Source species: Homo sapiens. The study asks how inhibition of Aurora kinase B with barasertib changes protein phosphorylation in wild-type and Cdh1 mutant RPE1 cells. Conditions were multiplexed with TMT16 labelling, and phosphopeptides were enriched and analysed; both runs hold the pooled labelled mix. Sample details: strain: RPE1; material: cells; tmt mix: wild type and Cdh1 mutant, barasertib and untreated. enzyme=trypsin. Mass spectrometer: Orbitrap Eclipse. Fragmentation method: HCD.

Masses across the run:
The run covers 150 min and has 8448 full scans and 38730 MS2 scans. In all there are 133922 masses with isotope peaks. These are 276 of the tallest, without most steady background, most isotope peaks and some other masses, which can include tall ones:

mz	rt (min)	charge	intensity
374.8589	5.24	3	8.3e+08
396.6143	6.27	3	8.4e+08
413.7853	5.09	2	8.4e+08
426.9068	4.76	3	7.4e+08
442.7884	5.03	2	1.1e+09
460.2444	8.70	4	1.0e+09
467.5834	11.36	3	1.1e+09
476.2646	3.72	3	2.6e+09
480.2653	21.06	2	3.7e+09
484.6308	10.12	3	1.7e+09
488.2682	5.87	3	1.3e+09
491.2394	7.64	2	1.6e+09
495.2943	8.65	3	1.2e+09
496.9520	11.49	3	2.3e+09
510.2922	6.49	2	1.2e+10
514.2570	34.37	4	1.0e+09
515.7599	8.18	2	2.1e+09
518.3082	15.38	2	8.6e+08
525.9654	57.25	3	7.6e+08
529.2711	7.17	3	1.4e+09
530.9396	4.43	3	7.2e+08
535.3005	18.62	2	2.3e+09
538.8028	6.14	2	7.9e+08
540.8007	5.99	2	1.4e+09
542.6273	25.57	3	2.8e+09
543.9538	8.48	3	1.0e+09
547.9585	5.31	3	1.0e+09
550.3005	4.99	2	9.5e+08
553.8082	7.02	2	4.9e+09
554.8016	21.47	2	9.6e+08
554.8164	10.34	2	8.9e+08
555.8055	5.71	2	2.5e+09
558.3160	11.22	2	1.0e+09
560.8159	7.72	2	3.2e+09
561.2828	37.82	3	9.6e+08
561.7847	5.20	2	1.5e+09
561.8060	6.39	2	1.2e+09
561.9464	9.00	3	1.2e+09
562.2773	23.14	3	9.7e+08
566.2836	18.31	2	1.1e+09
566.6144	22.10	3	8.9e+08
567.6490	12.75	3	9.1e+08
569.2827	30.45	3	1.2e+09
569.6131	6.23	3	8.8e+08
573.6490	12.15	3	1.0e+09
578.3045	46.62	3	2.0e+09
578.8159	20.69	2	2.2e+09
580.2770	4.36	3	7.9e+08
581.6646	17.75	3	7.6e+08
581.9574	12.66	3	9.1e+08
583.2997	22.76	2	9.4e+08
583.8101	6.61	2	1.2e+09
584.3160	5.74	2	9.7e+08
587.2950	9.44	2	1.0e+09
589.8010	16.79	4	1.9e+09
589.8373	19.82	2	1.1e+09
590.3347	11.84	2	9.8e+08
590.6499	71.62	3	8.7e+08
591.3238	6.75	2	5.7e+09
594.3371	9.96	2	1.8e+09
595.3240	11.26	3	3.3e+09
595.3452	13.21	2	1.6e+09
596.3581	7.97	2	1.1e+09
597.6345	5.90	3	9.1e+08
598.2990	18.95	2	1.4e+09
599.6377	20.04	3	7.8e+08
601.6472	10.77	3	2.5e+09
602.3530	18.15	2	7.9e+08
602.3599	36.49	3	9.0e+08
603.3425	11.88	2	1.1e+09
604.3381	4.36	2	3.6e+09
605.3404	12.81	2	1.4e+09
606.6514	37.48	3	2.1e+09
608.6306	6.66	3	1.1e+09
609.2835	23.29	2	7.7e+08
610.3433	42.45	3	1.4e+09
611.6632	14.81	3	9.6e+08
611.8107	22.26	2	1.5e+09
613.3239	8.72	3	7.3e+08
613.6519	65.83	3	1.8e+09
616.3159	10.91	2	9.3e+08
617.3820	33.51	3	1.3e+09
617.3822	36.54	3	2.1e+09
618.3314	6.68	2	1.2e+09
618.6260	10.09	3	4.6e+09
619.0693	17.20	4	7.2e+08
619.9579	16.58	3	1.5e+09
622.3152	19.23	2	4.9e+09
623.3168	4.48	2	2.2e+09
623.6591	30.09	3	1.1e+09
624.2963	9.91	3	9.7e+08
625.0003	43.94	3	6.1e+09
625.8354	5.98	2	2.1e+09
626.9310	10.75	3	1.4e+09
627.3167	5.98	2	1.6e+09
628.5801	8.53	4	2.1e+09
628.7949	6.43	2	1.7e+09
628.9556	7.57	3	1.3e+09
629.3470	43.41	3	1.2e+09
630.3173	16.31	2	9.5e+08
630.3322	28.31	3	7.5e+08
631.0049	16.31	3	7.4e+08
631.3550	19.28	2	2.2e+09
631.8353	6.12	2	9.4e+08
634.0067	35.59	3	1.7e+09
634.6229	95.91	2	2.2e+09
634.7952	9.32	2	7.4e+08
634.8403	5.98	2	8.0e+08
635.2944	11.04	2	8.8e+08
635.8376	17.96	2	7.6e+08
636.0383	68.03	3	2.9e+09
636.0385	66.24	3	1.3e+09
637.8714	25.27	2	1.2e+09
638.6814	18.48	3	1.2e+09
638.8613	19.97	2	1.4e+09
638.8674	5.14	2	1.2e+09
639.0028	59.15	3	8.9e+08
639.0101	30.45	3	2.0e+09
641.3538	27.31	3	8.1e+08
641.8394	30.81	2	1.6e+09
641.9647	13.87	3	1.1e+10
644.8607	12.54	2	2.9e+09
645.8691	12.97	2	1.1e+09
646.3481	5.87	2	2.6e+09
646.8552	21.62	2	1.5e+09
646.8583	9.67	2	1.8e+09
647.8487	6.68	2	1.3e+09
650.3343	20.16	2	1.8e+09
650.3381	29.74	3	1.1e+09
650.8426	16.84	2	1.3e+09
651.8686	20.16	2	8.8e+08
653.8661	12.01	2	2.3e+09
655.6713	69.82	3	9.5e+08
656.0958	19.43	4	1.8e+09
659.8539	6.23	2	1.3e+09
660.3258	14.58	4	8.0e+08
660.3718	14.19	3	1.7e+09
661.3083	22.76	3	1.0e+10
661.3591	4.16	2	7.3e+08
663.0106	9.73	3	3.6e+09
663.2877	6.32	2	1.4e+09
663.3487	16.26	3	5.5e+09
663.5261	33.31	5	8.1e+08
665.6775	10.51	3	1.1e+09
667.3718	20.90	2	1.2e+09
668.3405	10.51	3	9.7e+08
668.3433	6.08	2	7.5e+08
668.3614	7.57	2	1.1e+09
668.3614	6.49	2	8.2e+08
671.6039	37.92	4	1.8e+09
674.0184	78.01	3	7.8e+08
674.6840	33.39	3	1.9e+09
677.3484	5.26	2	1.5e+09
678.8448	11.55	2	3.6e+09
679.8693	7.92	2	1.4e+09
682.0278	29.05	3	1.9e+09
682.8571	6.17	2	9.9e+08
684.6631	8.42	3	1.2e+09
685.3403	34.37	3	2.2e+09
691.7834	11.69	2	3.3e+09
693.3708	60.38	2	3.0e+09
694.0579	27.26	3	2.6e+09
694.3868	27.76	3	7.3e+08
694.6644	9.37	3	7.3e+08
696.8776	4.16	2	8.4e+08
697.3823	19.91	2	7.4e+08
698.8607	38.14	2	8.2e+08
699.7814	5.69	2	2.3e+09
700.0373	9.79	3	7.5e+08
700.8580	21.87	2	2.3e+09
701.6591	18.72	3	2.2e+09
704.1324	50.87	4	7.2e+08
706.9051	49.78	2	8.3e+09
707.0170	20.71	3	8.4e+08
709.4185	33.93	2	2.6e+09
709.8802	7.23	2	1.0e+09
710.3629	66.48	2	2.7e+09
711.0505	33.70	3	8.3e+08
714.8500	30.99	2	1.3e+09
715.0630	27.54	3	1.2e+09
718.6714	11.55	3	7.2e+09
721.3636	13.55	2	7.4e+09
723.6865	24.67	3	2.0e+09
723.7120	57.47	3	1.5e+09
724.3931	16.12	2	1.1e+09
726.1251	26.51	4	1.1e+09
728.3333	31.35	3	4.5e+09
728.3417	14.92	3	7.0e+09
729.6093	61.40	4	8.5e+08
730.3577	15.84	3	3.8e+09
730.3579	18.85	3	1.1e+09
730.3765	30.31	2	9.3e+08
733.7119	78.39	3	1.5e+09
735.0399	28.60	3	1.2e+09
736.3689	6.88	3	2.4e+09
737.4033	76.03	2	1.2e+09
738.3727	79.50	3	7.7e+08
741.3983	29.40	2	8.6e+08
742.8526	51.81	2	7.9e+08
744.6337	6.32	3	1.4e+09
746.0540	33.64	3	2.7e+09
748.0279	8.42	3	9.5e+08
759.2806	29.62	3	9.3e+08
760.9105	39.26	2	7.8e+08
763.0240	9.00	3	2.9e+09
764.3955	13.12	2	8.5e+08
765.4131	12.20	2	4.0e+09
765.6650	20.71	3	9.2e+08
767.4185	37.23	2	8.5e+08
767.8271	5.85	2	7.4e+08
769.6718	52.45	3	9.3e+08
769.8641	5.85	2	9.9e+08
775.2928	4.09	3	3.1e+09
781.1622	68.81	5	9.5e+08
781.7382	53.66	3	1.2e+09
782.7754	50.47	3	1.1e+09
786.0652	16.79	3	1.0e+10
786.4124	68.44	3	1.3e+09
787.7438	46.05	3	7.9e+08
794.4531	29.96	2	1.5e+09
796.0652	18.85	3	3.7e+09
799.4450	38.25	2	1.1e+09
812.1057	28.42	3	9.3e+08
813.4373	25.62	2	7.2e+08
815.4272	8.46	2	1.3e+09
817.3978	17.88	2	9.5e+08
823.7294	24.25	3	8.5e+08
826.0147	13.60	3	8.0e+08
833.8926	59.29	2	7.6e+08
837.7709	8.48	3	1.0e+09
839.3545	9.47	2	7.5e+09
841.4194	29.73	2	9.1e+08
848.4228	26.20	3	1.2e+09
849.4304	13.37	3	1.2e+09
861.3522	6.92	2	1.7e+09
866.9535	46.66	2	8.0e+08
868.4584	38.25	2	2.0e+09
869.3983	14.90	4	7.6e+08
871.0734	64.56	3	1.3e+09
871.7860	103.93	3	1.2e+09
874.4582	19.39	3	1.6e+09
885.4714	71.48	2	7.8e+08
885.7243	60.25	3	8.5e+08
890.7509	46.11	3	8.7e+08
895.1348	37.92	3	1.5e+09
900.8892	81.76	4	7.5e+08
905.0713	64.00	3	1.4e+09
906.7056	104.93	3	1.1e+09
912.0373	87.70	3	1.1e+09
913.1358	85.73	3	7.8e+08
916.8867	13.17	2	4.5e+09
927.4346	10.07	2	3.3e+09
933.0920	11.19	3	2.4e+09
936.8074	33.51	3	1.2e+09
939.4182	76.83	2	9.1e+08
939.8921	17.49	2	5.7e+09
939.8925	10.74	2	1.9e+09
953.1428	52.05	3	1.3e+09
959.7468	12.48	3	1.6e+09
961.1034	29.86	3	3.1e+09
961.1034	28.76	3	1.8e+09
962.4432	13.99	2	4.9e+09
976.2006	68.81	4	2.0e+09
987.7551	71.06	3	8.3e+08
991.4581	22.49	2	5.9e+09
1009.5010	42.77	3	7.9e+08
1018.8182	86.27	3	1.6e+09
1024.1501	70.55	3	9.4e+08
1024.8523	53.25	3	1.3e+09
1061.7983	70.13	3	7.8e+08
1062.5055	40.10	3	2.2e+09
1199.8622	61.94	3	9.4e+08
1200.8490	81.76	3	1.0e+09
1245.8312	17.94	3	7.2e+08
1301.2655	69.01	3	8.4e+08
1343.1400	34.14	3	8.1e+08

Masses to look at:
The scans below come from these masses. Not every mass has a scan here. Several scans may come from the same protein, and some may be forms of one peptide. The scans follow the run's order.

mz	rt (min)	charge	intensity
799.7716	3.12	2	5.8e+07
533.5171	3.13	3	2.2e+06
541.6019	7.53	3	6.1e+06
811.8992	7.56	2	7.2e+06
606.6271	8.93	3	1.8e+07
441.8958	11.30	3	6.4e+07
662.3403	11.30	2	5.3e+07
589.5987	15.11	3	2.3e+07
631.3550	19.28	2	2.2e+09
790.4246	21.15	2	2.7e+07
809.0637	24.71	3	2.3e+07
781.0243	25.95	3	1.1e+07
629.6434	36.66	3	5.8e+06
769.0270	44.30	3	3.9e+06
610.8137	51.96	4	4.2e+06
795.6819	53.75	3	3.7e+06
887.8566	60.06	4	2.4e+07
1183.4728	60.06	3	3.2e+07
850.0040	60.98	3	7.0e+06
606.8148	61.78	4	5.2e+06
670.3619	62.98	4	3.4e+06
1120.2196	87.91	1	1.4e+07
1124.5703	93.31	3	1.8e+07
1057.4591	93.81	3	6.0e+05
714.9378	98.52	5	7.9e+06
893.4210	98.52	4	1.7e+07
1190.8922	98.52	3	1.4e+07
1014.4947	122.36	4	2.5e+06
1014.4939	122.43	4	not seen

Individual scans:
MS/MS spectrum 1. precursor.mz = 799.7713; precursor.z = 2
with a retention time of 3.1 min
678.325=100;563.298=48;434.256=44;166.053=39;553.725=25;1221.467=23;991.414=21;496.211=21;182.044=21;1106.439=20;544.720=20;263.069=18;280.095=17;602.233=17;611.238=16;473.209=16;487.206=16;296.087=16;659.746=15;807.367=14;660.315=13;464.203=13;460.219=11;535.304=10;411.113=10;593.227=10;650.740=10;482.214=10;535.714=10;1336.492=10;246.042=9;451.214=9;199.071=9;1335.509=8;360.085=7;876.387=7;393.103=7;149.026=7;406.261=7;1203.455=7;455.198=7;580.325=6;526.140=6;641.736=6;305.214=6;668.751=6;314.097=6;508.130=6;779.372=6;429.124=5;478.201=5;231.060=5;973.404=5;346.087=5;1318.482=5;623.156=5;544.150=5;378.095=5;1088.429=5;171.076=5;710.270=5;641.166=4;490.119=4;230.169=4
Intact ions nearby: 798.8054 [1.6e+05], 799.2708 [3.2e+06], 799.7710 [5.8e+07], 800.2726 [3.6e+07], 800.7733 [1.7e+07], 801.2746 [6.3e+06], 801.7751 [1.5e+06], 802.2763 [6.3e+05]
Fragment ions:
y1 166.053
y2 280.095
b1 434.256
b2 563.298
b3 678.325
b4 807.367
y2-NH3 263.069
y3-NH3 378.095
b3-H2O 660.315
b5-H3PO4 876.387
b6-H3PO4 991.414
b7-H3PO4 1106.439
b8-H3PO4 1221.467
b9-H3PO4 1335.509
a1 406.261
a2 535.304
a4 779.372
int. DD 231.060
int. DDD 346.087
intact tag 305.214
Peptide candidates: {"(+304.21)-EEDES(+79.97)DDDNM(+15.99)": "very strong"}
Source protein: Proteasome subunit alpha type-3 (PSMA3, P25788)

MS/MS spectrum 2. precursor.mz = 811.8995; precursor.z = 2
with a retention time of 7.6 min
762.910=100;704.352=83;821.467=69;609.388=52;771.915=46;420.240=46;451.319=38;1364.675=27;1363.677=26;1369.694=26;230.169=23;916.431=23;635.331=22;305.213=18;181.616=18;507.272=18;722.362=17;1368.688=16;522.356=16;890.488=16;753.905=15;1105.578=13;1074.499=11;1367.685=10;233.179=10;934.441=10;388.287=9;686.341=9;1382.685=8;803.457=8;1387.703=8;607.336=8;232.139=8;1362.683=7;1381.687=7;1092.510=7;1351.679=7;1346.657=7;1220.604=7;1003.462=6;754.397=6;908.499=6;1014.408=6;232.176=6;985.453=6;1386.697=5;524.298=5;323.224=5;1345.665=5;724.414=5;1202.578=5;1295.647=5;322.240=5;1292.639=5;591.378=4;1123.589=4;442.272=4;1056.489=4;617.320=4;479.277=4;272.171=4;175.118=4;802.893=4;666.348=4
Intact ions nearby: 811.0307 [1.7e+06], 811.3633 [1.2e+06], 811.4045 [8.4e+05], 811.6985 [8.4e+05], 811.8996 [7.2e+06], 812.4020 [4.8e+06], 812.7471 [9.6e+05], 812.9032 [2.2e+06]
Fragment ions:
y1 451.319
y2 522.356
y3 609.388
y4 724.414
y5 821.467
b1 420.240
b2 507.272
b3 635.331
b6 1014.408
y3-H2O 591.378
y5-H2O 803.457
y6-H3PO4 890.488
y8-H3PO4 1105.578
b3-H2O 617.320
b4-H3PO4 704.352
b6-H3PO4 916.431
b7-H3PO4 1003.462
b8-H3PO4 1074.499
a2 479.277
a3 607.336
precursor-H3PO4(2+) 762.910
precursor-H2O(2+) 802.893
intact tag 305.213
Peptide candidates: {"(+304.21)-DSQS(+79.97)PDSAK(+304.21)": "very strong"}
Source protein: Isoform 5 of Sorbin and SH3 domain-containing protein 2 (SORBS2, O94875-5) (or a close relative)

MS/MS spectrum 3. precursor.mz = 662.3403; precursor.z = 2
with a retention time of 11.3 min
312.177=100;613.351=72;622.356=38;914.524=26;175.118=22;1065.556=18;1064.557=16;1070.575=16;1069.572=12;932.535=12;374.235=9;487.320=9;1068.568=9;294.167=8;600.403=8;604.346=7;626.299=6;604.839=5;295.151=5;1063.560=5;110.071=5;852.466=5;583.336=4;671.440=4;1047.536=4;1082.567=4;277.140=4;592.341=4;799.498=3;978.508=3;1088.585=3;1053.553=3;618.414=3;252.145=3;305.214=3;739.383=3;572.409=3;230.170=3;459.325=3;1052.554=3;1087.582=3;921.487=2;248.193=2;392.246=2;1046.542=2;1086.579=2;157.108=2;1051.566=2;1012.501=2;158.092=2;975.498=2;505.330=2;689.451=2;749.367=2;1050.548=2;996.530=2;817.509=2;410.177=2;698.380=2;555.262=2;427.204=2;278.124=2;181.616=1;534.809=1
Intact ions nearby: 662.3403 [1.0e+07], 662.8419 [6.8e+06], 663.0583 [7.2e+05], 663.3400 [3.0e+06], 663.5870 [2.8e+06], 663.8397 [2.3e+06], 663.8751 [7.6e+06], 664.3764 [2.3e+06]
Fragment ions:
y1 175.118
y2 312.177
y3 427.204
y4 555.262
y5 626.299
y6 739.383
y7 852.466
b3 698.380
b6 1012.501
y1-H2O 157.108
y1-NH3 158.092
y2-H2O 294.167
y2-NH3 295.151
y3-NH3 410.177
b2-H3PO4 487.320
b3-H3PO4 600.403
b4-H3PO4 671.440
b5-H3PO4 799.498
b6-H3PO4 914.524
precursor-H3PO4(2+) 613.351
H immonium 110.071
intact tag 305.214
Peptide candidates: {"(+304.21)-S(+79.97)LIAQDHR": "very strong"}
Source protein: Rho guanine nucleotide exchange factor 10 (ARHGEF10, O15013)

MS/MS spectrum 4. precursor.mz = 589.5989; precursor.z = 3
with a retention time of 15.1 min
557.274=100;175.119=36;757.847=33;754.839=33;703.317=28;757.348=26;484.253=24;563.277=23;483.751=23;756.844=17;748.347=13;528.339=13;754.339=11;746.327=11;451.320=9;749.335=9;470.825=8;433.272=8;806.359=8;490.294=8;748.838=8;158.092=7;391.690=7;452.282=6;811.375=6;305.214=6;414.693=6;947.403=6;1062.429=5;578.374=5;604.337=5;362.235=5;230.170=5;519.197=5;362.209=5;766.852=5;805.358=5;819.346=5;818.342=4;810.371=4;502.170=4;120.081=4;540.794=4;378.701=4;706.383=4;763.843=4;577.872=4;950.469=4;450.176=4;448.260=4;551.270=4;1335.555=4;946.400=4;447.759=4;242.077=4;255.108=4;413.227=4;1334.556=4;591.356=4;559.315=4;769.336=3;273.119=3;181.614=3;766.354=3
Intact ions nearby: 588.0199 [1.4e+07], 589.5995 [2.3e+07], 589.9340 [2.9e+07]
Fragment ions:
y1 175.119
y3 450.176
b1 452.282
b3(2+) 362.209
b5(2+) 483.751
y1-NH3 158.092
y2-NH3 273.119
y4-H3PO4 519.197
y6-H3PO4 703.317
y7-H3PO4 818.342
y8-H3PO4 946.400
b2-NH3 591.356
b3-NH3 706.383
F immonium 120.081
intact tag 305.214
b5(2+) M+1 484.253
y7-H3PO4 M+1 819.346
Peptide candidates: {"(+304.21)-FRDQDLAS(+79.97)C(+57.02)DR": "very strong"}
Source protein: Putative RNA-binding protein Luc7-like 2 (LUC7L2, Q9Y383)

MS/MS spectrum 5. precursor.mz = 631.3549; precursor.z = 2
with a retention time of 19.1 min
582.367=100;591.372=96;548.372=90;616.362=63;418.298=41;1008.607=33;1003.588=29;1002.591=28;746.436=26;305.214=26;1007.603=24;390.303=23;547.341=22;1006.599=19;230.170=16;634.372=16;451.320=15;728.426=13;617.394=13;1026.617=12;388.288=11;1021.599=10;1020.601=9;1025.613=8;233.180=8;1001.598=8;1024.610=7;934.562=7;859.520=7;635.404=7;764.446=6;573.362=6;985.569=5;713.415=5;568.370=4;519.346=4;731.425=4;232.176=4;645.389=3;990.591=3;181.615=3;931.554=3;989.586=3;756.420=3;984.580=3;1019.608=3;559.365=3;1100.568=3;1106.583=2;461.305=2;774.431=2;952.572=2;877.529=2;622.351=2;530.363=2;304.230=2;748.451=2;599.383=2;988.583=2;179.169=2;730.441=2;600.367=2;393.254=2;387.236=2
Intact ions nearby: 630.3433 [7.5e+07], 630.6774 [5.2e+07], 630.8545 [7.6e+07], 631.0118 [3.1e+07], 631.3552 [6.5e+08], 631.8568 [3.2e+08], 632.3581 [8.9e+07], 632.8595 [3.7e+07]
Fragment ions: nothing assigned
Peptide candidates: no peptide assigned

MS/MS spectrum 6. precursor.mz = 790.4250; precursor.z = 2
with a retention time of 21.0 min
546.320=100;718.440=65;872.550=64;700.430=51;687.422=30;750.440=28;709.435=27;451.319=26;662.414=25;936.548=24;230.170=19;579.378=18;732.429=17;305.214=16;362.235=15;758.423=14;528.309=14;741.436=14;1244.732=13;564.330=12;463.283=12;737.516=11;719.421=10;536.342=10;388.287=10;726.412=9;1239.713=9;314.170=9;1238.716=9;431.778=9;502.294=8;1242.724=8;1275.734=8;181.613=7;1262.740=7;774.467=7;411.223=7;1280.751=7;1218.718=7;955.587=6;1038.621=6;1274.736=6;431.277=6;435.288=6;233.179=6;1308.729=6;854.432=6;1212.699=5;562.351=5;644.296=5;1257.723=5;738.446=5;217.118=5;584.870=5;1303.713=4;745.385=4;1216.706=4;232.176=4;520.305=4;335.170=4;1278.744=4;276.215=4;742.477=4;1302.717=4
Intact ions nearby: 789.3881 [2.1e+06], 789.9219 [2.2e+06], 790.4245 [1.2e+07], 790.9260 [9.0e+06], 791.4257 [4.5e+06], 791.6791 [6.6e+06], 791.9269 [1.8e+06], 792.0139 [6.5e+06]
Fragment ions:
y1 451.319
y2 579.378
y3 726.412
y5 936.548
b1 362.235
b2 463.283
b3 644.296
b5 854.432
y2-NH3 562.351
y3-CH4SO 662.414
y5-CH4SO 872.550
b3-H3PO4 546.320
a2 435.288
precursor-H3PO4(2+) 741.436
precursor-CH4SO(2+) 758.423
intact tag 305.214
Peptide candidates: {"(+304.21)-GTT(+79.97)PLM(+15.99)QK(+304.21)": "very strong"}
Source protein: a variant or close relative of Catenin delta-1 (CTNND1, O60716)

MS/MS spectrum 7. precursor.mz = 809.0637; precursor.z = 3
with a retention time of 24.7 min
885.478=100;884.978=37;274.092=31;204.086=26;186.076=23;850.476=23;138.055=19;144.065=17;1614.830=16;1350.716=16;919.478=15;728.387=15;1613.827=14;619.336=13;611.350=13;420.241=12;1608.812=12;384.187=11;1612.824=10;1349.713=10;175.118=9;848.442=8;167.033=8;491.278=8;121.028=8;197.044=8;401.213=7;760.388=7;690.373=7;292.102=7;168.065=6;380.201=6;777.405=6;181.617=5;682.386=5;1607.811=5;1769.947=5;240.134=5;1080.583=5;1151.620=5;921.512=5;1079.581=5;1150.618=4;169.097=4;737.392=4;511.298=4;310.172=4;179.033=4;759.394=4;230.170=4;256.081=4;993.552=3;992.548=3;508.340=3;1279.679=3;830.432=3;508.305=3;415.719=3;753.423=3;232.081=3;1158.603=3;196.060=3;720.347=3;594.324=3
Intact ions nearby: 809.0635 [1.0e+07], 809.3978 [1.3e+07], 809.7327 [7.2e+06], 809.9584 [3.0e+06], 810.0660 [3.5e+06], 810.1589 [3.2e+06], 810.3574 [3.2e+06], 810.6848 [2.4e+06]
Fragment ions:
y1 175.118
y3 401.213
y5 611.350
y6 682.386
y7 753.423
y8 850.476
y9 921.512
y10 992.548
y11 1079.581
y12 1150.618
y14 1349.713
b1 420.241
b2 491.278
b3 619.336
b4 690.373
b5 777.405
b6 848.442
b7 919.478
b10 1158.603
y3-NH3 384.187
y5-NH3 594.324
b5-H2O 759.394
b6-H2O 830.432
HexNAc fragment 138.055
HexNAc fragment 144.065
HexNAc-2H2O 168.065
HexNAc-H2O 186.076
HexNAc 204.086
NeuAc-H2O 274.092
NeuAc 292.102
Y0(2+) 884.978
int. AP 169.097
int. AAP 240.134
y10 M+1 993.552
y11 M+1 1080.583
y12 M+1 1151.620
y14 M+1 1350.716
Peptide candidates: {"(+304.21)-DAQAS(+656.23)AAPAAPLPER": "strong"}
Source protein: Equilibrative nucleoside transporter 1 (SLC29A1, Q99808)

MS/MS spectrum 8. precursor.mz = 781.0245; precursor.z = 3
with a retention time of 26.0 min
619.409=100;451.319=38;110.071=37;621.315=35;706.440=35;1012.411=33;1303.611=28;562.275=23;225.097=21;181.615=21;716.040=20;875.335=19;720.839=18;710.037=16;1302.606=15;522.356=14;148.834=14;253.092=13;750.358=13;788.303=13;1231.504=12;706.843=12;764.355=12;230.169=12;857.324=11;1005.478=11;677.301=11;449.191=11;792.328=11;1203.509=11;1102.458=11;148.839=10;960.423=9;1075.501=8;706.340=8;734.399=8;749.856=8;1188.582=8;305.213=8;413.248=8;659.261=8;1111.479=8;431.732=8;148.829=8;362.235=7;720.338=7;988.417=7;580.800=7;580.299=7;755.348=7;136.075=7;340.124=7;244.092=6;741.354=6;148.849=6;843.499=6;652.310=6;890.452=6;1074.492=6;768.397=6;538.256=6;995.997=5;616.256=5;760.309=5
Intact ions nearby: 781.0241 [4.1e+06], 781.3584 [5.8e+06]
Fragment ions:
y1 451.319
y2 522.356
y3 619.409
y4 706.440
y5 843.499
y10(2+) 720.839
b1 362.235
b4 621.315
b5 734.399
y5-H2O(2+) 413.248
y11-H3PO4(2+) 755.348
b7-H3PO4 890.452
b8-H3PO4 1005.478
int. DHS 340.124
H immonium 110.071
intact tag 305.213
Peptide candidates: {"(+304.21)-GSGDIS(+79.97)SDS(+79.97)IDHSPAK(+304.21)": "moderate", "(+304.21)-GSGDISS(+79.97)DS(+79.97)IDHSPAK(+304.21)": "very weak"}
Source protein: Histone-lysine N-methyltransferase SUV39H2 (SUV39H2, Q9H5I1)

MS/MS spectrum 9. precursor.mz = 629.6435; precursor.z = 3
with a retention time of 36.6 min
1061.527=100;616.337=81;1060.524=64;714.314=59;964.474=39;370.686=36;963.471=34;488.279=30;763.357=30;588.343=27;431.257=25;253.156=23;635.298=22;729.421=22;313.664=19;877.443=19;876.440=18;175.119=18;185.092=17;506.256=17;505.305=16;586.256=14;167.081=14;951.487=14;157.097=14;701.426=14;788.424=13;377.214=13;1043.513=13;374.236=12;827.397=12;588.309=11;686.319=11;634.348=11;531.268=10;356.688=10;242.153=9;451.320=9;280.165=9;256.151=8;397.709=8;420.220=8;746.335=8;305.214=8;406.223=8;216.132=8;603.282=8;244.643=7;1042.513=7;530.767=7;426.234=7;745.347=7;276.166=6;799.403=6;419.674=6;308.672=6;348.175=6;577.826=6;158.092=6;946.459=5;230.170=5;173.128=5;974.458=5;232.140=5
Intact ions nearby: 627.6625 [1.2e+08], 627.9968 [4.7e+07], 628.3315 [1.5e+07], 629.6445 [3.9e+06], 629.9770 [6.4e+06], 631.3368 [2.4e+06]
Fragment ions:
y1 175.119
y2 276.166
y3 377.214
y4 506.256
y5 635.298
y6 763.357
y7 876.440
y8 963.471
y9 1060.524
y9(2+) 530.767
b3 586.256
b4 714.314
b5 827.397
y1-NH3 158.092
y6-H2O 745.347
y6-NH3 746.335
y9-H2O 1042.513
b2-H3PO4 431.257
b3-H3PO4 488.279
b4-H3PO4 616.337
b5-H3PO4 729.421
a4 686.319
a5 799.403
int. PS-CO 157.097
int. PS-H2O 167.081
int. PS 185.092
int. QLPS 426.234
intact tag 305.214
y7 M+1 877.443
y8 M+1 964.474
Peptide candidates: {"(+304.21)-S(+79.97)GGQLPSLQEETTR": "very strong"}
Source protein: Protein FAM171A1 (FAM171A1, Q5VUB5)

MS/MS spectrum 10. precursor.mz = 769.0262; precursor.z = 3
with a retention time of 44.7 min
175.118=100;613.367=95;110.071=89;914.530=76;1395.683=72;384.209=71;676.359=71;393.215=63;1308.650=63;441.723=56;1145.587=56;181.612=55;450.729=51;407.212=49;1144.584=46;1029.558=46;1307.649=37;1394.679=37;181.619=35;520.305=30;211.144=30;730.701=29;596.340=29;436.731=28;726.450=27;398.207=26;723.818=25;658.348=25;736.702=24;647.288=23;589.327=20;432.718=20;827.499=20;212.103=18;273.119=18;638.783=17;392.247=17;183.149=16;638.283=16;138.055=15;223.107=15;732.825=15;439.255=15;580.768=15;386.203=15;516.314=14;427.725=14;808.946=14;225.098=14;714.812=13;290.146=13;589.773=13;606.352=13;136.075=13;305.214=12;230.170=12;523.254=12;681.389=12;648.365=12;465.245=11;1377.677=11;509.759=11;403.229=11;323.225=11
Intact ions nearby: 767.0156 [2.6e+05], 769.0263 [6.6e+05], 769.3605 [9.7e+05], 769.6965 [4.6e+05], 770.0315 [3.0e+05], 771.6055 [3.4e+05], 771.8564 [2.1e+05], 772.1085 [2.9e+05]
Fragment ions:
y1 175.118
y2 290.146
y3 403.229
y4 516.314
y5 613.367
y6 726.450
y7 827.499
y8 914.530
y9 1029.558
y10 1144.584
y11 1307.649
y12 1394.679
b1 392.247
b2 520.305
y2-NH3 273.119
y3-NH3 386.203
y5-NH3 596.340
b3-H3PO4 589.327
b4-H3PO4 676.359
b5-H3PO4(2+) 407.212
b6-H3PO4(2+) 450.729
b8-H3PO4(2+) 589.773
b9-H3PO4(2+) 647.288
int. LP-CO 183.149
int. LP 211.144
int. SH 225.098
int. PLID 439.255
H immonium 110.071
Y immonium 136.075
intact tag 305.214
y10 M+1 1145.587
Peptide candidates: {"(+304.21)-SQS(+79.97)SHSYDDSTLPLIDR": "strong", "(+304.21)-SQSS(+79.97)HSYDDSTLPLIDR": "very weak"}
Source protein: Catenin delta-1 (CTNND1, O60716)

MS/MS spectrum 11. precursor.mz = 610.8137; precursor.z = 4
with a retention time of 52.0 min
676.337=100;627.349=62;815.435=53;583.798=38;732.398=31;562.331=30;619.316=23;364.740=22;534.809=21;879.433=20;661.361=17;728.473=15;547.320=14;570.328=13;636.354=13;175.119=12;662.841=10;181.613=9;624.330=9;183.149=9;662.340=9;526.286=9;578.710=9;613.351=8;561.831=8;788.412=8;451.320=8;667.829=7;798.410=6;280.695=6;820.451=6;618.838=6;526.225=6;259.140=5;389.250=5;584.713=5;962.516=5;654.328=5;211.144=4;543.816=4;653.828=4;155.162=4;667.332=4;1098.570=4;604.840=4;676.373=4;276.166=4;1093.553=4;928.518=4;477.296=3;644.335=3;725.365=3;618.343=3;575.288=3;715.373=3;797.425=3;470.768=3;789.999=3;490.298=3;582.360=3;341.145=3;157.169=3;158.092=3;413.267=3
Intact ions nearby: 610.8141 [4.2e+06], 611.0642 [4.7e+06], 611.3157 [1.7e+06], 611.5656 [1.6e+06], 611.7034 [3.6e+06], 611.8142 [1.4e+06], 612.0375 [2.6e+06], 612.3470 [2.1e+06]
Fragment ions:
y1 175.119
y2 276.166
y3 389.250
y4 490.298
y5 547.320
y6 661.361
y7 732.398
y8 879.433
b2(2+) 280.695
b6(2+) 526.286
b7(2+) 583.798
b8(2+) 619.316
b9(2+) 676.337
y1-NH3 158.092
y2-NH3 259.140
y6-NH3 644.335
y7-NH3 715.373
y8-CH4SO 815.435
y9-CH4SO 928.518
b4-H3PO4 728.473
b4-H3PO4(2+) 364.740
b5-H3PO4(2+) 413.267
b6-H3PO4(2+) 477.296
b7-H3PO4(2+) 534.809
b7-NH3(2+) 575.288
b8-H3PO4(2+) 570.328
b9-H3PO4(2+) 627.349
b9-H2O(2+) 667.332
b9-NH3(2+) 667.829
int. PL-CO 183.149
int. PL 211.144
int. PQD 341.145
int. PQDAN 526.225
Peptide candidates: {"(+304.21)-VRVS(+79.97)PQDANPLM(+15.99)ANGTLTR": "very strong"}
Source protein: Catenin delta-1 (CTNND1, O60716)

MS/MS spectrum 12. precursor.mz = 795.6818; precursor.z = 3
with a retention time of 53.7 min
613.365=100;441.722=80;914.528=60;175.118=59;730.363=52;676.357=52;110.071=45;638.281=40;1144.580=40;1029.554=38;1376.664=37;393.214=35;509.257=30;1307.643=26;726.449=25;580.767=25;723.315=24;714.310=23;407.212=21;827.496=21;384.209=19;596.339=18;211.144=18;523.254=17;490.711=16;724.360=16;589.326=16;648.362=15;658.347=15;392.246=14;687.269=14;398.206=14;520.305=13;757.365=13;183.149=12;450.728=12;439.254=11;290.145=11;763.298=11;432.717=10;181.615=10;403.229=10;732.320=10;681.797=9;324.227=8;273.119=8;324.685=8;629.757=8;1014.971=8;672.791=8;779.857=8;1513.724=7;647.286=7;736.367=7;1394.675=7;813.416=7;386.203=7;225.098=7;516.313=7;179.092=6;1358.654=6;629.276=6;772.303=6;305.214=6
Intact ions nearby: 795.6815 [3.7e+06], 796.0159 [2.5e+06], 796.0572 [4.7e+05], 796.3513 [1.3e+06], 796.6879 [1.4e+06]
Against scan 10, the neutral mass is about 79.97 Da heavier. The peaks in common include scan 10's y4, y5, y6, y7, y8, y9, y10 and y11.
Fragment ions:
y1 175.118
y2 290.145
y3 403.229
y4 516.313
y5 613.365
y6 726.449
y7 827.496
y8 914.528
y9 1029.554
y10 1144.580
y11 1307.643
b1 392.246
b2 520.305
y2-NH3 273.119
y3-NH3 386.203
y5-NH3 596.339
y12-H3PO4 1376.664
y13-H3PO4 1513.724
y13-H3PO4(2+) 757.365
b3-H3PO4 589.326
b4-H3PO4 676.357
b5-H3PO4 813.416
b5-H3PO4(2+) 407.212
b6-H3PO4(2+) 490.711
b8-H3PO4(2+) 629.757
b9-H3PO4(2+) 687.269
int. LP-CO 183.149
int. LP 211.144
int. SH 225.098
int. LPL 324.227
int. PLID 439.254
H immonium 110.071
intact tag 305.214
Peptide candidates: {"(+304.21)-SQS(+79.97)SHS(+79.97)YDDSTLPLIDR": "strong", "(+304.21)-SQSS(+79.97)HS(+79.97)YDDSTLPLIDR": "very weak"}
Source protein: Catenin delta-1 (CTNND1, O60716)

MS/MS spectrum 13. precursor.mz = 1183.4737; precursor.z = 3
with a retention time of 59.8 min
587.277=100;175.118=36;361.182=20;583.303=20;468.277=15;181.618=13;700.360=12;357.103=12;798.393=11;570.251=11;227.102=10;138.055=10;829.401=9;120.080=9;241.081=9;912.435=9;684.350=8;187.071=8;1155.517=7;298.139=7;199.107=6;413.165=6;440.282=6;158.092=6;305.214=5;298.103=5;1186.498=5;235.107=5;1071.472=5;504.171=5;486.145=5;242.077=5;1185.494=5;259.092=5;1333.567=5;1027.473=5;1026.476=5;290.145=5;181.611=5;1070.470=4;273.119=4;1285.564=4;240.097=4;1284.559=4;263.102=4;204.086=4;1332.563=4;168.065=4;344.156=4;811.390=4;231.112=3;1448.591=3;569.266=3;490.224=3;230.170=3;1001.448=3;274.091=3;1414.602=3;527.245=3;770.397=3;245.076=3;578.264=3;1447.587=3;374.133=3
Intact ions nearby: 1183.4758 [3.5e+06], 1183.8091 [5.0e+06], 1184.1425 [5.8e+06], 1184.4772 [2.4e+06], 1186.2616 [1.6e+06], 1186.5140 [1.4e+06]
Fragment ions:
y1 175.118
y2 290.145
y3 361.182
y4 490.224
y5 587.277
y6 700.360
y7 829.401
y9 1001.448
b1 468.277
b2 583.303
b3 684.350
b4 798.393
b5 912.435
b6 1026.476
b7 1155.517
b8 1284.559
y1-NH3 158.092
y2-NH3 273.119
y3-NH3 344.156
y5-H2O 569.266
y5-NH3 570.251
y7-H2O 811.390
y10-H3PO4 1070.470
y11-H3PO4 1185.494
y12-H3PO4 1332.563
y13-H3PO4 1447.587
a1 440.282
a4 770.397
int. EG 187.071
int. PE-CO 199.107
int. PE 227.102
int. FD-CO 235.107
int. EE-H2O 241.081
int. DE 245.076
int. EE 259.092
int. FD 263.102
int. PEA 298.139
int. PEAD 413.165
F immonium 120.080
intact tag 305.214
b6 M+1 1027.473
y10-H3PO4 M+1 1071.472
y11-H3PO4 M+1 1186.498
b8 M+1 1285.564
y12-H3PO4 M+1 1333.567
y13-H3PO4 M+1 1448.591
Peptide candidates: {"(+304.21)-YDTNNNEEEEGEQFDFDS(+79.97)GDEIPEADR": "very strong"}
Source protein: Rho guanine nucleotide exchange factor 10 (ARHGEF10, O15013)

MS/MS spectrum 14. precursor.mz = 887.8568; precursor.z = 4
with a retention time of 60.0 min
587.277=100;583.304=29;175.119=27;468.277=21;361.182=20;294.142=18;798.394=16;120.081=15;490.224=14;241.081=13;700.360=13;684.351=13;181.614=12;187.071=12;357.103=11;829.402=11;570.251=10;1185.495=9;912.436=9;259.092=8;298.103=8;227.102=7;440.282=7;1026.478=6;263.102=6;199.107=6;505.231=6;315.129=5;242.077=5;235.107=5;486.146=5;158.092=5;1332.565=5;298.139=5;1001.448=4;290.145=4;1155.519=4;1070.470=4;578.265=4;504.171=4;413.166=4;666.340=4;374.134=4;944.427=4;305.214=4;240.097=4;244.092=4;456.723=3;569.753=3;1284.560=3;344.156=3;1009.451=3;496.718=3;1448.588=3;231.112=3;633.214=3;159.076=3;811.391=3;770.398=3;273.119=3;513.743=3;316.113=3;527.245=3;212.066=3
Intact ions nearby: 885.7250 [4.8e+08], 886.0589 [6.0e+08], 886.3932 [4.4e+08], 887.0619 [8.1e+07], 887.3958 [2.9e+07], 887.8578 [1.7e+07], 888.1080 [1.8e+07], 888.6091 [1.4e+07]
The same neutral mass as scan 13, at another charge and at about the same time. Shared peaks include that scan's y1, y2, y3, y4, y5, y6, y7 and y9.
Fragment ions:
y1 175.119
y2 290.145
y3 361.182
y4 490.224
y5 587.277
y5(2+) 294.142
y6 700.360
y7 829.402
y8 944.427
y9 1001.448
b1 468.277
b2 583.304
b3 684.351
b4 798.394
b5 912.436
b6 1026.478
b7 1155.519
b8 1284.560
y1-NH3 158.092
y2-NH3 273.119
y3-NH3 344.156
y5-NH3 570.251
y7-H2O 811.391
y10-H3PO4 1070.470
y11-H3PO4 1185.495
y12-H3PO4 1332.565
b3-H2O 666.340
b6-NH3 1009.451
a1 440.282
a4 770.398
int. EG-CO 159.076
int. EG 187.071
int. PE-CO 199.107
int. PE 227.102
int. FD-CO 235.107
int. EE-H2O 241.081
int. NE 244.092
int. EE 259.092
int. FD 263.102
int. EEG-H2O 298.103
int. PEA 298.139
int. GEQ 315.129
int. EEG 316.113
int. PEAD 413.166
F immonium 120.081
intact tag 305.214
Peptide candidates: {"(+304.21)-YDTNNNEEEEGEQFDFDS(+79.97)GDEIPEADR": "very strong"}
Source protein: Rho guanine nucleotide exchange factor 10 (ARHGEF10, O15013)

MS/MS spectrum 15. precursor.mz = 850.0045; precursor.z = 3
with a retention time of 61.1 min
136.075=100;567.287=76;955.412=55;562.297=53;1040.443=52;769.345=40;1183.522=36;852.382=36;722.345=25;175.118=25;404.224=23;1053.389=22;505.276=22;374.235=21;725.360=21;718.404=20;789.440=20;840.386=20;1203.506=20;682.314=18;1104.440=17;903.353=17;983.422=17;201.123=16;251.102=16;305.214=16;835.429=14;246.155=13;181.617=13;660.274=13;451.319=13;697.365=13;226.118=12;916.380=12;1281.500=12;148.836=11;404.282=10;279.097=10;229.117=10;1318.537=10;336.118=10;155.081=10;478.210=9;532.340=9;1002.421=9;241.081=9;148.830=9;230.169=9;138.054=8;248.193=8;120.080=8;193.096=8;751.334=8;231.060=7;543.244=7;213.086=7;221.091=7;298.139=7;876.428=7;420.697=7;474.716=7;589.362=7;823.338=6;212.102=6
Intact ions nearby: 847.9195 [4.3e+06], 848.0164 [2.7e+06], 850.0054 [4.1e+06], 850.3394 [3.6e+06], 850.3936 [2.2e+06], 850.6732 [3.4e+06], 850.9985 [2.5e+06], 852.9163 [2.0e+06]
Fragment ions:
y1 175.118
y2 246.155
y4 404.224
y5 567.287
y6 682.314
y7 769.345
y8 916.380
y10 1104.440
b3 660.274
b4 823.338
b6 1053.389
b8 1281.500
y7-H2O 751.334
y8-CH4SO 852.382
y9-CH4SO 983.422
y10-CH4SO 1040.443
y11-CH4SO 1203.506
y12-CH4SO 1318.537
b2-H3PO4 505.276
b3-H3PO4 562.297
b4-H3PO4 725.360
b5-H3PO4 840.386
b6-H3PO4 955.412
b8-H3PO4 1183.522
int. GY-CO 193.096
int. DL-CO 201.123
int. GY 221.091
int. DL 229.117
int. DD 231.060
int. YD-CO 251.102
int. YD 279.097
int. GYD 336.118
Y immonium 136.075
intact tag 305.214
Peptide candidates: {"(+304.21)-S(+79.97)MGYDDLDYGMM(+15.99)SDYGTAR": "strong"}
Source protein: Catenin delta-1 (CTNND1, O60716)

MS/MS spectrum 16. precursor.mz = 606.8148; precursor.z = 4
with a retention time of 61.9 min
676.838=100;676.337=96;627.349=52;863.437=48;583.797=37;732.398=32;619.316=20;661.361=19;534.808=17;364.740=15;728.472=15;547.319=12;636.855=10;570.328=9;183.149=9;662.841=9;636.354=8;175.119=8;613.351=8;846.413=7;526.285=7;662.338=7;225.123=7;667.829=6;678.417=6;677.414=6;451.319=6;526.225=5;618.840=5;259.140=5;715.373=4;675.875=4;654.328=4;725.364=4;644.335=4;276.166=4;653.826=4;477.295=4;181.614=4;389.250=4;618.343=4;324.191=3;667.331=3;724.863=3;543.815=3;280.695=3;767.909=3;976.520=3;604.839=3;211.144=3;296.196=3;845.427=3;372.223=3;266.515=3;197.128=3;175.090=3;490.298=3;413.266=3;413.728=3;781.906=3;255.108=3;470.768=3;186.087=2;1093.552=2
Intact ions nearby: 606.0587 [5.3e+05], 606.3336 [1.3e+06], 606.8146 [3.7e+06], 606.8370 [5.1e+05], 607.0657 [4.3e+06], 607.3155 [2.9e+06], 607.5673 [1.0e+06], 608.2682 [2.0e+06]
Against scan 11, this peptide measures about 16.00 Da lighter. The peaks in common include that scan's b9(2+), y1, y2, y3, y4, y5, y6 and y7. Shifted by that mass: that scan's y8 to 863.437.
Fragment ions:
y1 175.119
y2 276.166
y3 389.250
y4 490.298
y5 547.319
y6 661.361
y7 732.398
y8 863.437
y9 976.520
b2(2+) 280.695
b4(2+) 413.728
b6(2+) 526.285
b7(2+) 583.797
b8(2+) 619.316
b9(2+) 676.337
b10(2+) 724.863
y2-NH3 259.140
y3-NH3 372.223
y6-NH3 644.335
y7-NH3 715.373
y8-H2O 845.427
y8-NH3 846.413
b4-H3PO4 728.472
b4-H3PO4(2+) 364.740
b5-H3PO4(2+) 413.266
b6-H3PO4(2+) 477.295
b7-H3PO4(2+) 534.808
b8-H3PO4(2+) 570.328
b9-H3PO4(2+) 627.349
b9-H2O(2+) 667.331
b9-NH3(2+) 667.829
b10-H3PO4(2+) 675.875
int. PL-CO 183.149
int. AN 186.087
int. PL 211.144
int. PQDAN 526.225
b9(2+) M+1 676.838
b10(2+) M+1 725.364
Peptide candidates: {"(+304.21)-VRVS(+79.97)PQDANPLMANGTLTR": "very strong"}
Source protein: Catenin delta-1 (CTNND1, O60716)

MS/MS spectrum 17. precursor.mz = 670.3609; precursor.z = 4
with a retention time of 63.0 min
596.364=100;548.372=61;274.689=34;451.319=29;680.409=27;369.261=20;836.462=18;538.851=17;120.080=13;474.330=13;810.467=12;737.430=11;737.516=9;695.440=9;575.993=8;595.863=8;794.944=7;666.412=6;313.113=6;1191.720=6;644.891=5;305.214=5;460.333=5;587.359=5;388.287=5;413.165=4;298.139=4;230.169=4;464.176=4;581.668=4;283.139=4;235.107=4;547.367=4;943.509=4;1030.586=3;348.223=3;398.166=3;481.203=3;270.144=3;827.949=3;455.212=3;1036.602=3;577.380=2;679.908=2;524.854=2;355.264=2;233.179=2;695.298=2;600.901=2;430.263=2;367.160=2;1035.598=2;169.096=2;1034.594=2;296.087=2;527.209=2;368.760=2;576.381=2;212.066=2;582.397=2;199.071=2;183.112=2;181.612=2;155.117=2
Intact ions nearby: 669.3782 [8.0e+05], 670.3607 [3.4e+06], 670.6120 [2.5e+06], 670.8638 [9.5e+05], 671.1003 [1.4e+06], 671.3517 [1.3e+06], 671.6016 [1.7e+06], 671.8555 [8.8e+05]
Fragment ions:
y1 451.319
y2 548.372
y2(2+) 274.689
y3 695.440
y3(2+) 348.223
y4 810.467
b1 737.516
b1(2+) 369.261
b3(2+) 474.330
b4(2+) 538.851
b5 1191.720
b5(2+) 596.364
b6(2+) 644.891
b7(2+) 680.409
b8(2+) 737.430
b9(2+) 794.944
b5-H2O(2+) 587.359
b10-H3PO4(2+) 836.462
b12-H3PO4(2+) 943.509
int. PA 169.096
int. PAN 283.139
int. DPAN 398.166
int. EDPA 413.165
int. PIED 455.212
F immonium 120.080
intact tag 305.214
Peptide candidates: {"(+304.21)-K(+304.21)PIEDPANDT(+79.97)VDFPK(+304.21)": "very strong"}
Source protein: Catenin delta-1 (CTNND1, O60716)

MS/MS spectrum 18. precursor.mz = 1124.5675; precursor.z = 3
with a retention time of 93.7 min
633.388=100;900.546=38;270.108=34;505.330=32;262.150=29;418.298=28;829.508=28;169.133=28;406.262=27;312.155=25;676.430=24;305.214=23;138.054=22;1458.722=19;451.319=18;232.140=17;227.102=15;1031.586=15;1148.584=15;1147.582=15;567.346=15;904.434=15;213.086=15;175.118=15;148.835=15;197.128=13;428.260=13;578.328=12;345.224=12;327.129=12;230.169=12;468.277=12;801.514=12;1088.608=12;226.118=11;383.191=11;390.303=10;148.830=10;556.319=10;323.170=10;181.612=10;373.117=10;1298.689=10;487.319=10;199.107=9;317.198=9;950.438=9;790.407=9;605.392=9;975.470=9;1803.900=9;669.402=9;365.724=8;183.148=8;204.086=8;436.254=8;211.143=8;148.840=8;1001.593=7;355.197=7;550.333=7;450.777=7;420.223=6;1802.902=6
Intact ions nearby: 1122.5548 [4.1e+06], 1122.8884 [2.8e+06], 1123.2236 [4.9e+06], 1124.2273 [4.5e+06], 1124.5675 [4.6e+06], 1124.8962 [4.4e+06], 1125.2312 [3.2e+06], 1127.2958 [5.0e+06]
Fragment ions:
y1 175.118
y2 232.140
y3 345.224
b1 406.262
b2 505.330
b3 633.388
b5 829.508
b6 900.546
b7 1031.586
b8 1088.608
y4-H3PO4 428.260
y5-H3PO4 556.319
y6-H3PO4 669.402
y10-H3PO4 1147.582
y17-H3PO4 1802.902
b2-H2O 487.319
a3 605.392
a5 801.514
int. GPD 270.108
int. PVD 312.155
int. GPDG 327.129
int. PDGL 383.191
intact tag 305.214
y10-H3PO4 M+1 1148.584
y17-H3PO4 M+1 1803.900
Peptide candidates: {"(+304.21)-TVQPVAMGPDGLPVDASSVSNNYIQT(+79.97)LGR selected as M+1": "strong"}
Source protein: Catenin delta-1 (CTNND1, O60716)

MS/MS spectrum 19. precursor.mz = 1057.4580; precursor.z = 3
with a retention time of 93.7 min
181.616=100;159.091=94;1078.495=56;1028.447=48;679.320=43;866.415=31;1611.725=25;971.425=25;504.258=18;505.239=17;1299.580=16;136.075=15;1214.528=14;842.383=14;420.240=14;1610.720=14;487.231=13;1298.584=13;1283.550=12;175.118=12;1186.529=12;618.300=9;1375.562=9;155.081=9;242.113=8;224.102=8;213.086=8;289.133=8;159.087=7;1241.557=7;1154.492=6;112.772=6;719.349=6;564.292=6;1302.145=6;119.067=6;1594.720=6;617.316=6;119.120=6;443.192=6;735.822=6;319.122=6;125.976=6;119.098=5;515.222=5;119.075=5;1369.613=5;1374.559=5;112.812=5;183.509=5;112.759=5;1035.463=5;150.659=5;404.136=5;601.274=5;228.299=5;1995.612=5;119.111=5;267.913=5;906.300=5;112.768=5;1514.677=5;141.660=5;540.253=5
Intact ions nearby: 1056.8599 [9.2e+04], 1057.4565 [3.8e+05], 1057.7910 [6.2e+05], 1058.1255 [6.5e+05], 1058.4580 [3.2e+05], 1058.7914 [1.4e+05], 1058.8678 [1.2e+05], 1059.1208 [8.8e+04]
Fragment ions:
y1 175.118
y4 504.258
y5 618.300
y6 719.349
y7 866.415
y9 1078.495
y10 1241.557
y11 1298.584
y12 1369.613
y15 1610.720
b1 420.240
b3 564.292
b4 679.320
b5 842.383
b6 971.425
b7 1028.447
b8 1214.528
b9 1374.559
y2-NH3 289.133
y4-NH3 487.231
y5-NH3 601.274
a8 1186.529
int. PG 155.081
int. PD 213.086
int. PGS-H2O 224.102
int. PGS 242.113
int. GWC(+57.02) 404.136
Y immonium 136.075
W immonium 159.091
y11 M+1 1299.580
b9 M+1 1375.562
y15 M+1 1611.725
Peptide candidates: {"(+304.21)-DGSDYEGWC(+57.02)WPGSAGYPDFTNPTMR": "very strong"}
Source protein: Neutral alpha-glucosidase AB (GANAB, Q14697)

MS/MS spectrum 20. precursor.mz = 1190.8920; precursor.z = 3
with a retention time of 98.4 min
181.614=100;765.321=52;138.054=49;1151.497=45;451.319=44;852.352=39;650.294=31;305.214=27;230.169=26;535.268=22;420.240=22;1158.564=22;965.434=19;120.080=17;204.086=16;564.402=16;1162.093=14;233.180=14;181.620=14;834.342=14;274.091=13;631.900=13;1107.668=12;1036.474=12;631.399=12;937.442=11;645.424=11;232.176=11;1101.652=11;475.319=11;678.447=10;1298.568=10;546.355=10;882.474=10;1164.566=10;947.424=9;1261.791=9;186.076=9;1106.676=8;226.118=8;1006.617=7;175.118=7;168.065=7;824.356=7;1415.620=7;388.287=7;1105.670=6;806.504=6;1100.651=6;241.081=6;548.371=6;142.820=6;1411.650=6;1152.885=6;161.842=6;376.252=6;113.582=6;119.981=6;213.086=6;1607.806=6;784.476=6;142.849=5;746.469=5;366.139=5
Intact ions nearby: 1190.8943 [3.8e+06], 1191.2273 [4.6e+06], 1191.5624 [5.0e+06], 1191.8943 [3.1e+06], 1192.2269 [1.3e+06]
Fragment ions:
y1 451.319
y2 564.402
y3 678.447
y4 806.504
y6 1006.617
y8 1261.791
y8(2+) 631.399
y12(2+) 882.474
b1 420.240
b2 535.268
b3 650.294
b4 765.321
b5 852.352
b6 965.434
b7 1036.474
b8 1151.497
b9 1298.568
b10 1411.650
b5-H2O 834.342
b6-H2O 947.424
a5 824.356
a6 937.442
F immonium 120.080
intact tag 305.214
y8(2+) M+1 631.900
Peptide candidates: {"(+304.21)-DDDDSIADFLNS(+79.97)DEEEDRVSLQNLK(+304.21)": "very strong"}
Source protein: Zinc finger HIT domain-containing protein 3 (ZNHIT3, Q15649)

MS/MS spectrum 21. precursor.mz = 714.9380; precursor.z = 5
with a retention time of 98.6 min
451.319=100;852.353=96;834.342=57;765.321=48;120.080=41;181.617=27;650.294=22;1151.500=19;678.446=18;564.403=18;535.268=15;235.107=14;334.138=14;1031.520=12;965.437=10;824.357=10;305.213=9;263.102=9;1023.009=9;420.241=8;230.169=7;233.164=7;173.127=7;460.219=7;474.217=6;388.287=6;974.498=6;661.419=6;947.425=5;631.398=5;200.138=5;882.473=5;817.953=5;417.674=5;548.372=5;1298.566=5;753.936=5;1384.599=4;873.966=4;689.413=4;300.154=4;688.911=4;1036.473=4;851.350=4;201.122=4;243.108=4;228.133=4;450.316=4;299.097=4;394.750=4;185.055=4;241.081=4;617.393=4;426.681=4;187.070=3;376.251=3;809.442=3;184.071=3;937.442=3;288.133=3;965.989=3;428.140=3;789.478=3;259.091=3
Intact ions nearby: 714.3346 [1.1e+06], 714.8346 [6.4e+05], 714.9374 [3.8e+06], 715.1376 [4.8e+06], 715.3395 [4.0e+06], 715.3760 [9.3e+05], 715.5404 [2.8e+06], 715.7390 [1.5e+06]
Same neutral mass as scan 20, in a different charge state and at about the same time. Shared peaks include scan 20's b7, b8, b9, y1, y2, y3, y8(2+) and y12(2+).
Fragment ions:
y1 451.319
y2 564.403
y3 678.446
y8(2+) 631.398
y9(2+) 688.911
y11(2+) 817.953
y12(2+) 882.473
b1 420.241
b2 535.268
b3 650.294
b4 765.321
b5 852.353
b6 965.437
b7 1036.473
b8 1151.500
b9 1298.566
y3-NH3 661.419
y4-NH3 789.478
y11-NH3(2+) 809.442
y12-NH3(2+) 873.966
y14-H3PO4(2+) 974.498
y15-H3PO4(2+) 1031.520
b5-H2O 834.342
b6-H2O 947.425
a5 824.357
a6 937.442
int. SI-CO 173.127
int. AD 187.070
int. LN-CO 200.138
int. SI 201.122
int. LN 228.133
int. DF-CO 235.107
int. EE-H2O 241.081
int. QN 243.108
int. EE 259.091
int. DF 263.102
int. IAD 300.154
int. ADF 334.138
F immonium 120.080
intact tag 305.213
y9(2+) M+1 689.413
Peptide candidates: {"(+304.21)-DDDDSIADFLNS(+79.97)DEEEDRVSLQNLK(+304.21)": "very strong"}
Source protein: Zinc finger HIT domain-containing protein 3 (ZNHIT3, Q15649)

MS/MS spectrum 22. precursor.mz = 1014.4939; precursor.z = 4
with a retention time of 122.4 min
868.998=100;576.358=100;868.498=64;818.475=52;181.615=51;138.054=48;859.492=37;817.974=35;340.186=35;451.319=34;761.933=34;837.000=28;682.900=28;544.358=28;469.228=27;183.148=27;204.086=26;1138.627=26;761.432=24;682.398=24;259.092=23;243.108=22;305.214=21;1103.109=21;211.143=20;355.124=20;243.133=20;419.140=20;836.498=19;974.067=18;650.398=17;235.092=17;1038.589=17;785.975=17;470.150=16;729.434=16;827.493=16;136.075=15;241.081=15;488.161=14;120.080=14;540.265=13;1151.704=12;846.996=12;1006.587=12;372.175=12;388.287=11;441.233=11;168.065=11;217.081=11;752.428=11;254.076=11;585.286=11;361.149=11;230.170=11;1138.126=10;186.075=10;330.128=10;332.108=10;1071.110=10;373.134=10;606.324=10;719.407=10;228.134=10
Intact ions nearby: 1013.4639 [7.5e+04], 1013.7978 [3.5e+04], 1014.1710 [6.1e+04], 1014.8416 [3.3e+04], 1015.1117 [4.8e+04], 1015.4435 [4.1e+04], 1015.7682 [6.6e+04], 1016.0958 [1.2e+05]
Fragment ions:
y2 235.092
b3 606.324
b4 719.407
b5 1151.704
b5(2+) 576.358
b7(2+) 682.398
b9(2+) 761.432
b10(2+) 817.974
b11(2+) 868.498
b16(2+) 1138.126
y2-H2O 217.081
y3-H2O 332.108
y4-H2O 419.140
b9-H2O(2+) 752.428
b11-H2O(2+) 859.492
int. EEA 330.128
int. PLE 340.186
int. LEE 372.175
int. TPLE 441.233
int. PLEE 469.228
int. PLEEA 540.265
int. PDGTIT 585.286
Y immonium 136.075
intact tag 305.214
b7(2+) M+1 682.900
b9(2+) M+1 761.933
b10(2+) M+1 818.475
b11(2+) M+1 868.998
b16(2+) M+1 1138.627
Peptide candidates: {"(+304.21)-PM(+15.99)GLK(+304.21)PDGTITPLEEALNQY(+79.97)SVIEETSSDTD": "very weak", "(+304.21)-PM(+15.99)GLK(+304.21)PDGTITPLEEALNQYSVIEETSS(+79.97)DTD": "very weak", "(+304.21)-PM(+15.99)GLK(+304.21)PDGTITPLEEALNQYS(+79.97)VIEETSSDTD": "very weak", "(+304.21)-PM(+15.99)GLK(+304.21)PDGTITPLEEALNQYSVIEET(+79.97)SSDTD": "very weak"}
Source protein: Chaperone Ric-8B (RIC8B, Q9NVN3), if the peptide is right

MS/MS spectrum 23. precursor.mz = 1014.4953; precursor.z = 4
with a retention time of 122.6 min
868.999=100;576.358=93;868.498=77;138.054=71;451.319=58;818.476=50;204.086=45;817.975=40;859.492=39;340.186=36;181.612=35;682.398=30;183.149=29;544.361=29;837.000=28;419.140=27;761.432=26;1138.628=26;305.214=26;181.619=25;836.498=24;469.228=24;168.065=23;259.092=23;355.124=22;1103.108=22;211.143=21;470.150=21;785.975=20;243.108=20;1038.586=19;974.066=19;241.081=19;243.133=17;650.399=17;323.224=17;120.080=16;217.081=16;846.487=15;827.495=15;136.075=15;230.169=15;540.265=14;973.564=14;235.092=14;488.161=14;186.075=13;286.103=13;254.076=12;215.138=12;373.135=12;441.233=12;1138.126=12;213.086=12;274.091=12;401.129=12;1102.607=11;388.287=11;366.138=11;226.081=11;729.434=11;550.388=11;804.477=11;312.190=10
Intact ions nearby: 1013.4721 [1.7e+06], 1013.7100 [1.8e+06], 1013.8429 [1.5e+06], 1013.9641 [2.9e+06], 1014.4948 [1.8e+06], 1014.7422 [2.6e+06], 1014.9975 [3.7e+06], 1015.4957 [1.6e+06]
Fragment ions:
y2 235.092
b5(2+) 576.358
b7(2+) 682.398
b9(2+) 761.432
b10(2+) 817.975
b11(2+) 868.498
b13(2+) 973.564
b15(2+) 1102.607
b16(2+) 1138.126
y2-H2O 217.081
y4-H2O 419.140
b11-H2O(2+) 859.492
int. ITP 312.190
int. PLE 340.186
int. TPLE 441.233
int. PLEE 469.228
int. PLEEA 540.265
Y immonium 136.075
intact tag 305.214
b10(2+) M+1 818.476
b11(2+) M+1 868.999
b13(2+) M+1 974.066
b15(2+) M+1 1103.108
b16(2+) M+1 1138.628
Peptide candidates: {"(+304.21)-PM(+15.99)GLK(+304.21)PDGTITPLEEALNQY(+79.97)SVIEETSSDTD": "weak", "(+304.21)-PM(+15.99)GLK(+304.21)PDGTITPLEEALNQYSVIEETSS(+79.97)DTD": "very weak", "(+304.21)-PM(+15.99)GLK(+304.21)PDGTITPLEEALNQYS(+79.97)VIEETSSDTD": "very weak", "(+304.21)-PM(+15.99)GLK(+304.21)PDGTITPLEEALNQYSVIEETS(+79.97)SDTD": "very weak"}
Source protein: Chaperone Ric-8B (RIC8B, Q9NVN3)

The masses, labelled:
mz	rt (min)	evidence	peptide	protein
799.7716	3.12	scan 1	(+304.21)-EEDES(+79.97)DDDNM(+15.99)	PSMA3
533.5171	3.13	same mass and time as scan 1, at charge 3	(+304.21)-EEDES(+79.97)DDDNM(+15.99)	PSMA3
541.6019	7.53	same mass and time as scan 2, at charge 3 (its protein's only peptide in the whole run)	(+304.21)-DSQS(+79.97)PDSAK(+304.21)	SORBS2 (or a close relative) (rests on one peptide)
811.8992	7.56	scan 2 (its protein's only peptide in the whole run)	(+304.21)-DSQS(+79.97)PDSAK(+304.21)	SORBS2 (or a close relative) (rests on one peptide)
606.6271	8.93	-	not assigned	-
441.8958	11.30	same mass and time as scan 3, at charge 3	(+304.21)-S(+79.97)LIAQDHR	ARHGEF10
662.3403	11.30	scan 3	(+304.21)-S(+79.97)LIAQDHR	ARHGEF10
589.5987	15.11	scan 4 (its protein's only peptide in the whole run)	(+304.21)-FRDQDLAS(+79.97)C(+57.02)DR	LUC7L2 (rests on one peptide)
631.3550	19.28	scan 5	not assigned	-
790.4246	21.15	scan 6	(+304.21)-GTT(+79.97)PLM(+15.99)QK(+304.21)	a variant or close relative of CTNND1
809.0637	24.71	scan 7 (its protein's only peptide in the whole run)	(+304.21)-DAQAS(+656.23)AAPAAPLPER	SLC29A1 (rests on one peptide)
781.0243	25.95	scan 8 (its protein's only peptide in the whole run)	(+304.21)-GSGDIS(+79.97)SDS(+79.97)IDHSPAK(+304.21) (site uncertain)	SUV39H2 (rests on one peptide)
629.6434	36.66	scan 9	(+304.21)-S(+79.97)GGQLPSLQEETTR	FAM171A1
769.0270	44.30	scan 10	(+304.21)-SQS(+79.97)SHSYDDSTLPLIDR (site uncertain)	CTNND1
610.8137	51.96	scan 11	(+304.21)-VRVS(+79.97)PQDANPLM(+15.99)ANGTLTR	CTNND1
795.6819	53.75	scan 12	(+304.21)-SQS(+79.97)SHS(+79.97)YDDSTLPLIDR (site uncertain)	CTNND1
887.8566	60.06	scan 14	(+304.21)-YDTNNNEEEEGEQFDFDS(+79.97)GDEIPEADR	ARHGEF10
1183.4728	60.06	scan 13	(+304.21)-YDTNNNEEEEGEQFDFDS(+79.97)GDEIPEADR	ARHGEF10
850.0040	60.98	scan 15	(+304.21)-S(+79.97)MGYDDLDYGMM(+15.99)SDYGTAR	CTNND1
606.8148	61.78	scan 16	(+304.21)-VRVS(+79.97)PQDANPLMANGTLTR	CTNND1
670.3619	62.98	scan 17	(+304.21)-K(+304.21)PIEDPANDT(+79.97)VDFPK(+304.21)	CTNND1
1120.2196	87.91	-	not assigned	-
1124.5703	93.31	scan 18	(+304.21)-TVQPVAMGPDGLPVDASSVSNNYIQT(+79.97)LGR selected as M+1	CTNND1
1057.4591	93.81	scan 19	(+304.21)-DGSDYEGWC(+57.02)WPGSAGYPDFTNPTMR	GANAB
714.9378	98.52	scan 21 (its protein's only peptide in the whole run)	(+304.21)-DDDDSIADFLNS(+79.97)DEEEDRVSLQNLK(+304.21)	ZNHIT3 (rests on one peptide)
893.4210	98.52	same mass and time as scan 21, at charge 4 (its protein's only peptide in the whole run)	(+304.21)-DDDDSIADFLNS(+79.97)DEEEDRVSLQNLK(+304.21)	ZNHIT3 (rests on one peptide)
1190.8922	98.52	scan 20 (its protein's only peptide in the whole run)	(+304.21)-DDDDSIADFLNS(+79.97)DEEEDRVSLQNLK(+304.21)	ZNHIT3 (rests on one peptide)
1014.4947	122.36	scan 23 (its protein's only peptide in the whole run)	(+304.21)-PM(+15.99)GLK(+304.21)PDGTITPLEEALNQY(+79.97)SVIEETSSDTD (site uncertain)	RIC8B (rests on one peptide)
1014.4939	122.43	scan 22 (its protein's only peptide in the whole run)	(+304.21)-PM(+15.99)GLK(+304.21)PDGTITPLEEALNQY(+79.97)SVIEETSSDTD (only a guess)	RIC8B, if the peptide is right (rests on one peptide)

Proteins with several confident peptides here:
- Scans 3, 13 and 14: 2 peptides of Rho guanine nucleotide exchange factor 10 (ARHGEF10, O15013). These scans cover residues 42-68 and 379-386 of its 1369 residues.
- Scans 6, 10, 11, 12, 15, 16, 17 and 18: 6 peptides of Catenin delta-1 (CTNND1, O60716) or of its close relatives.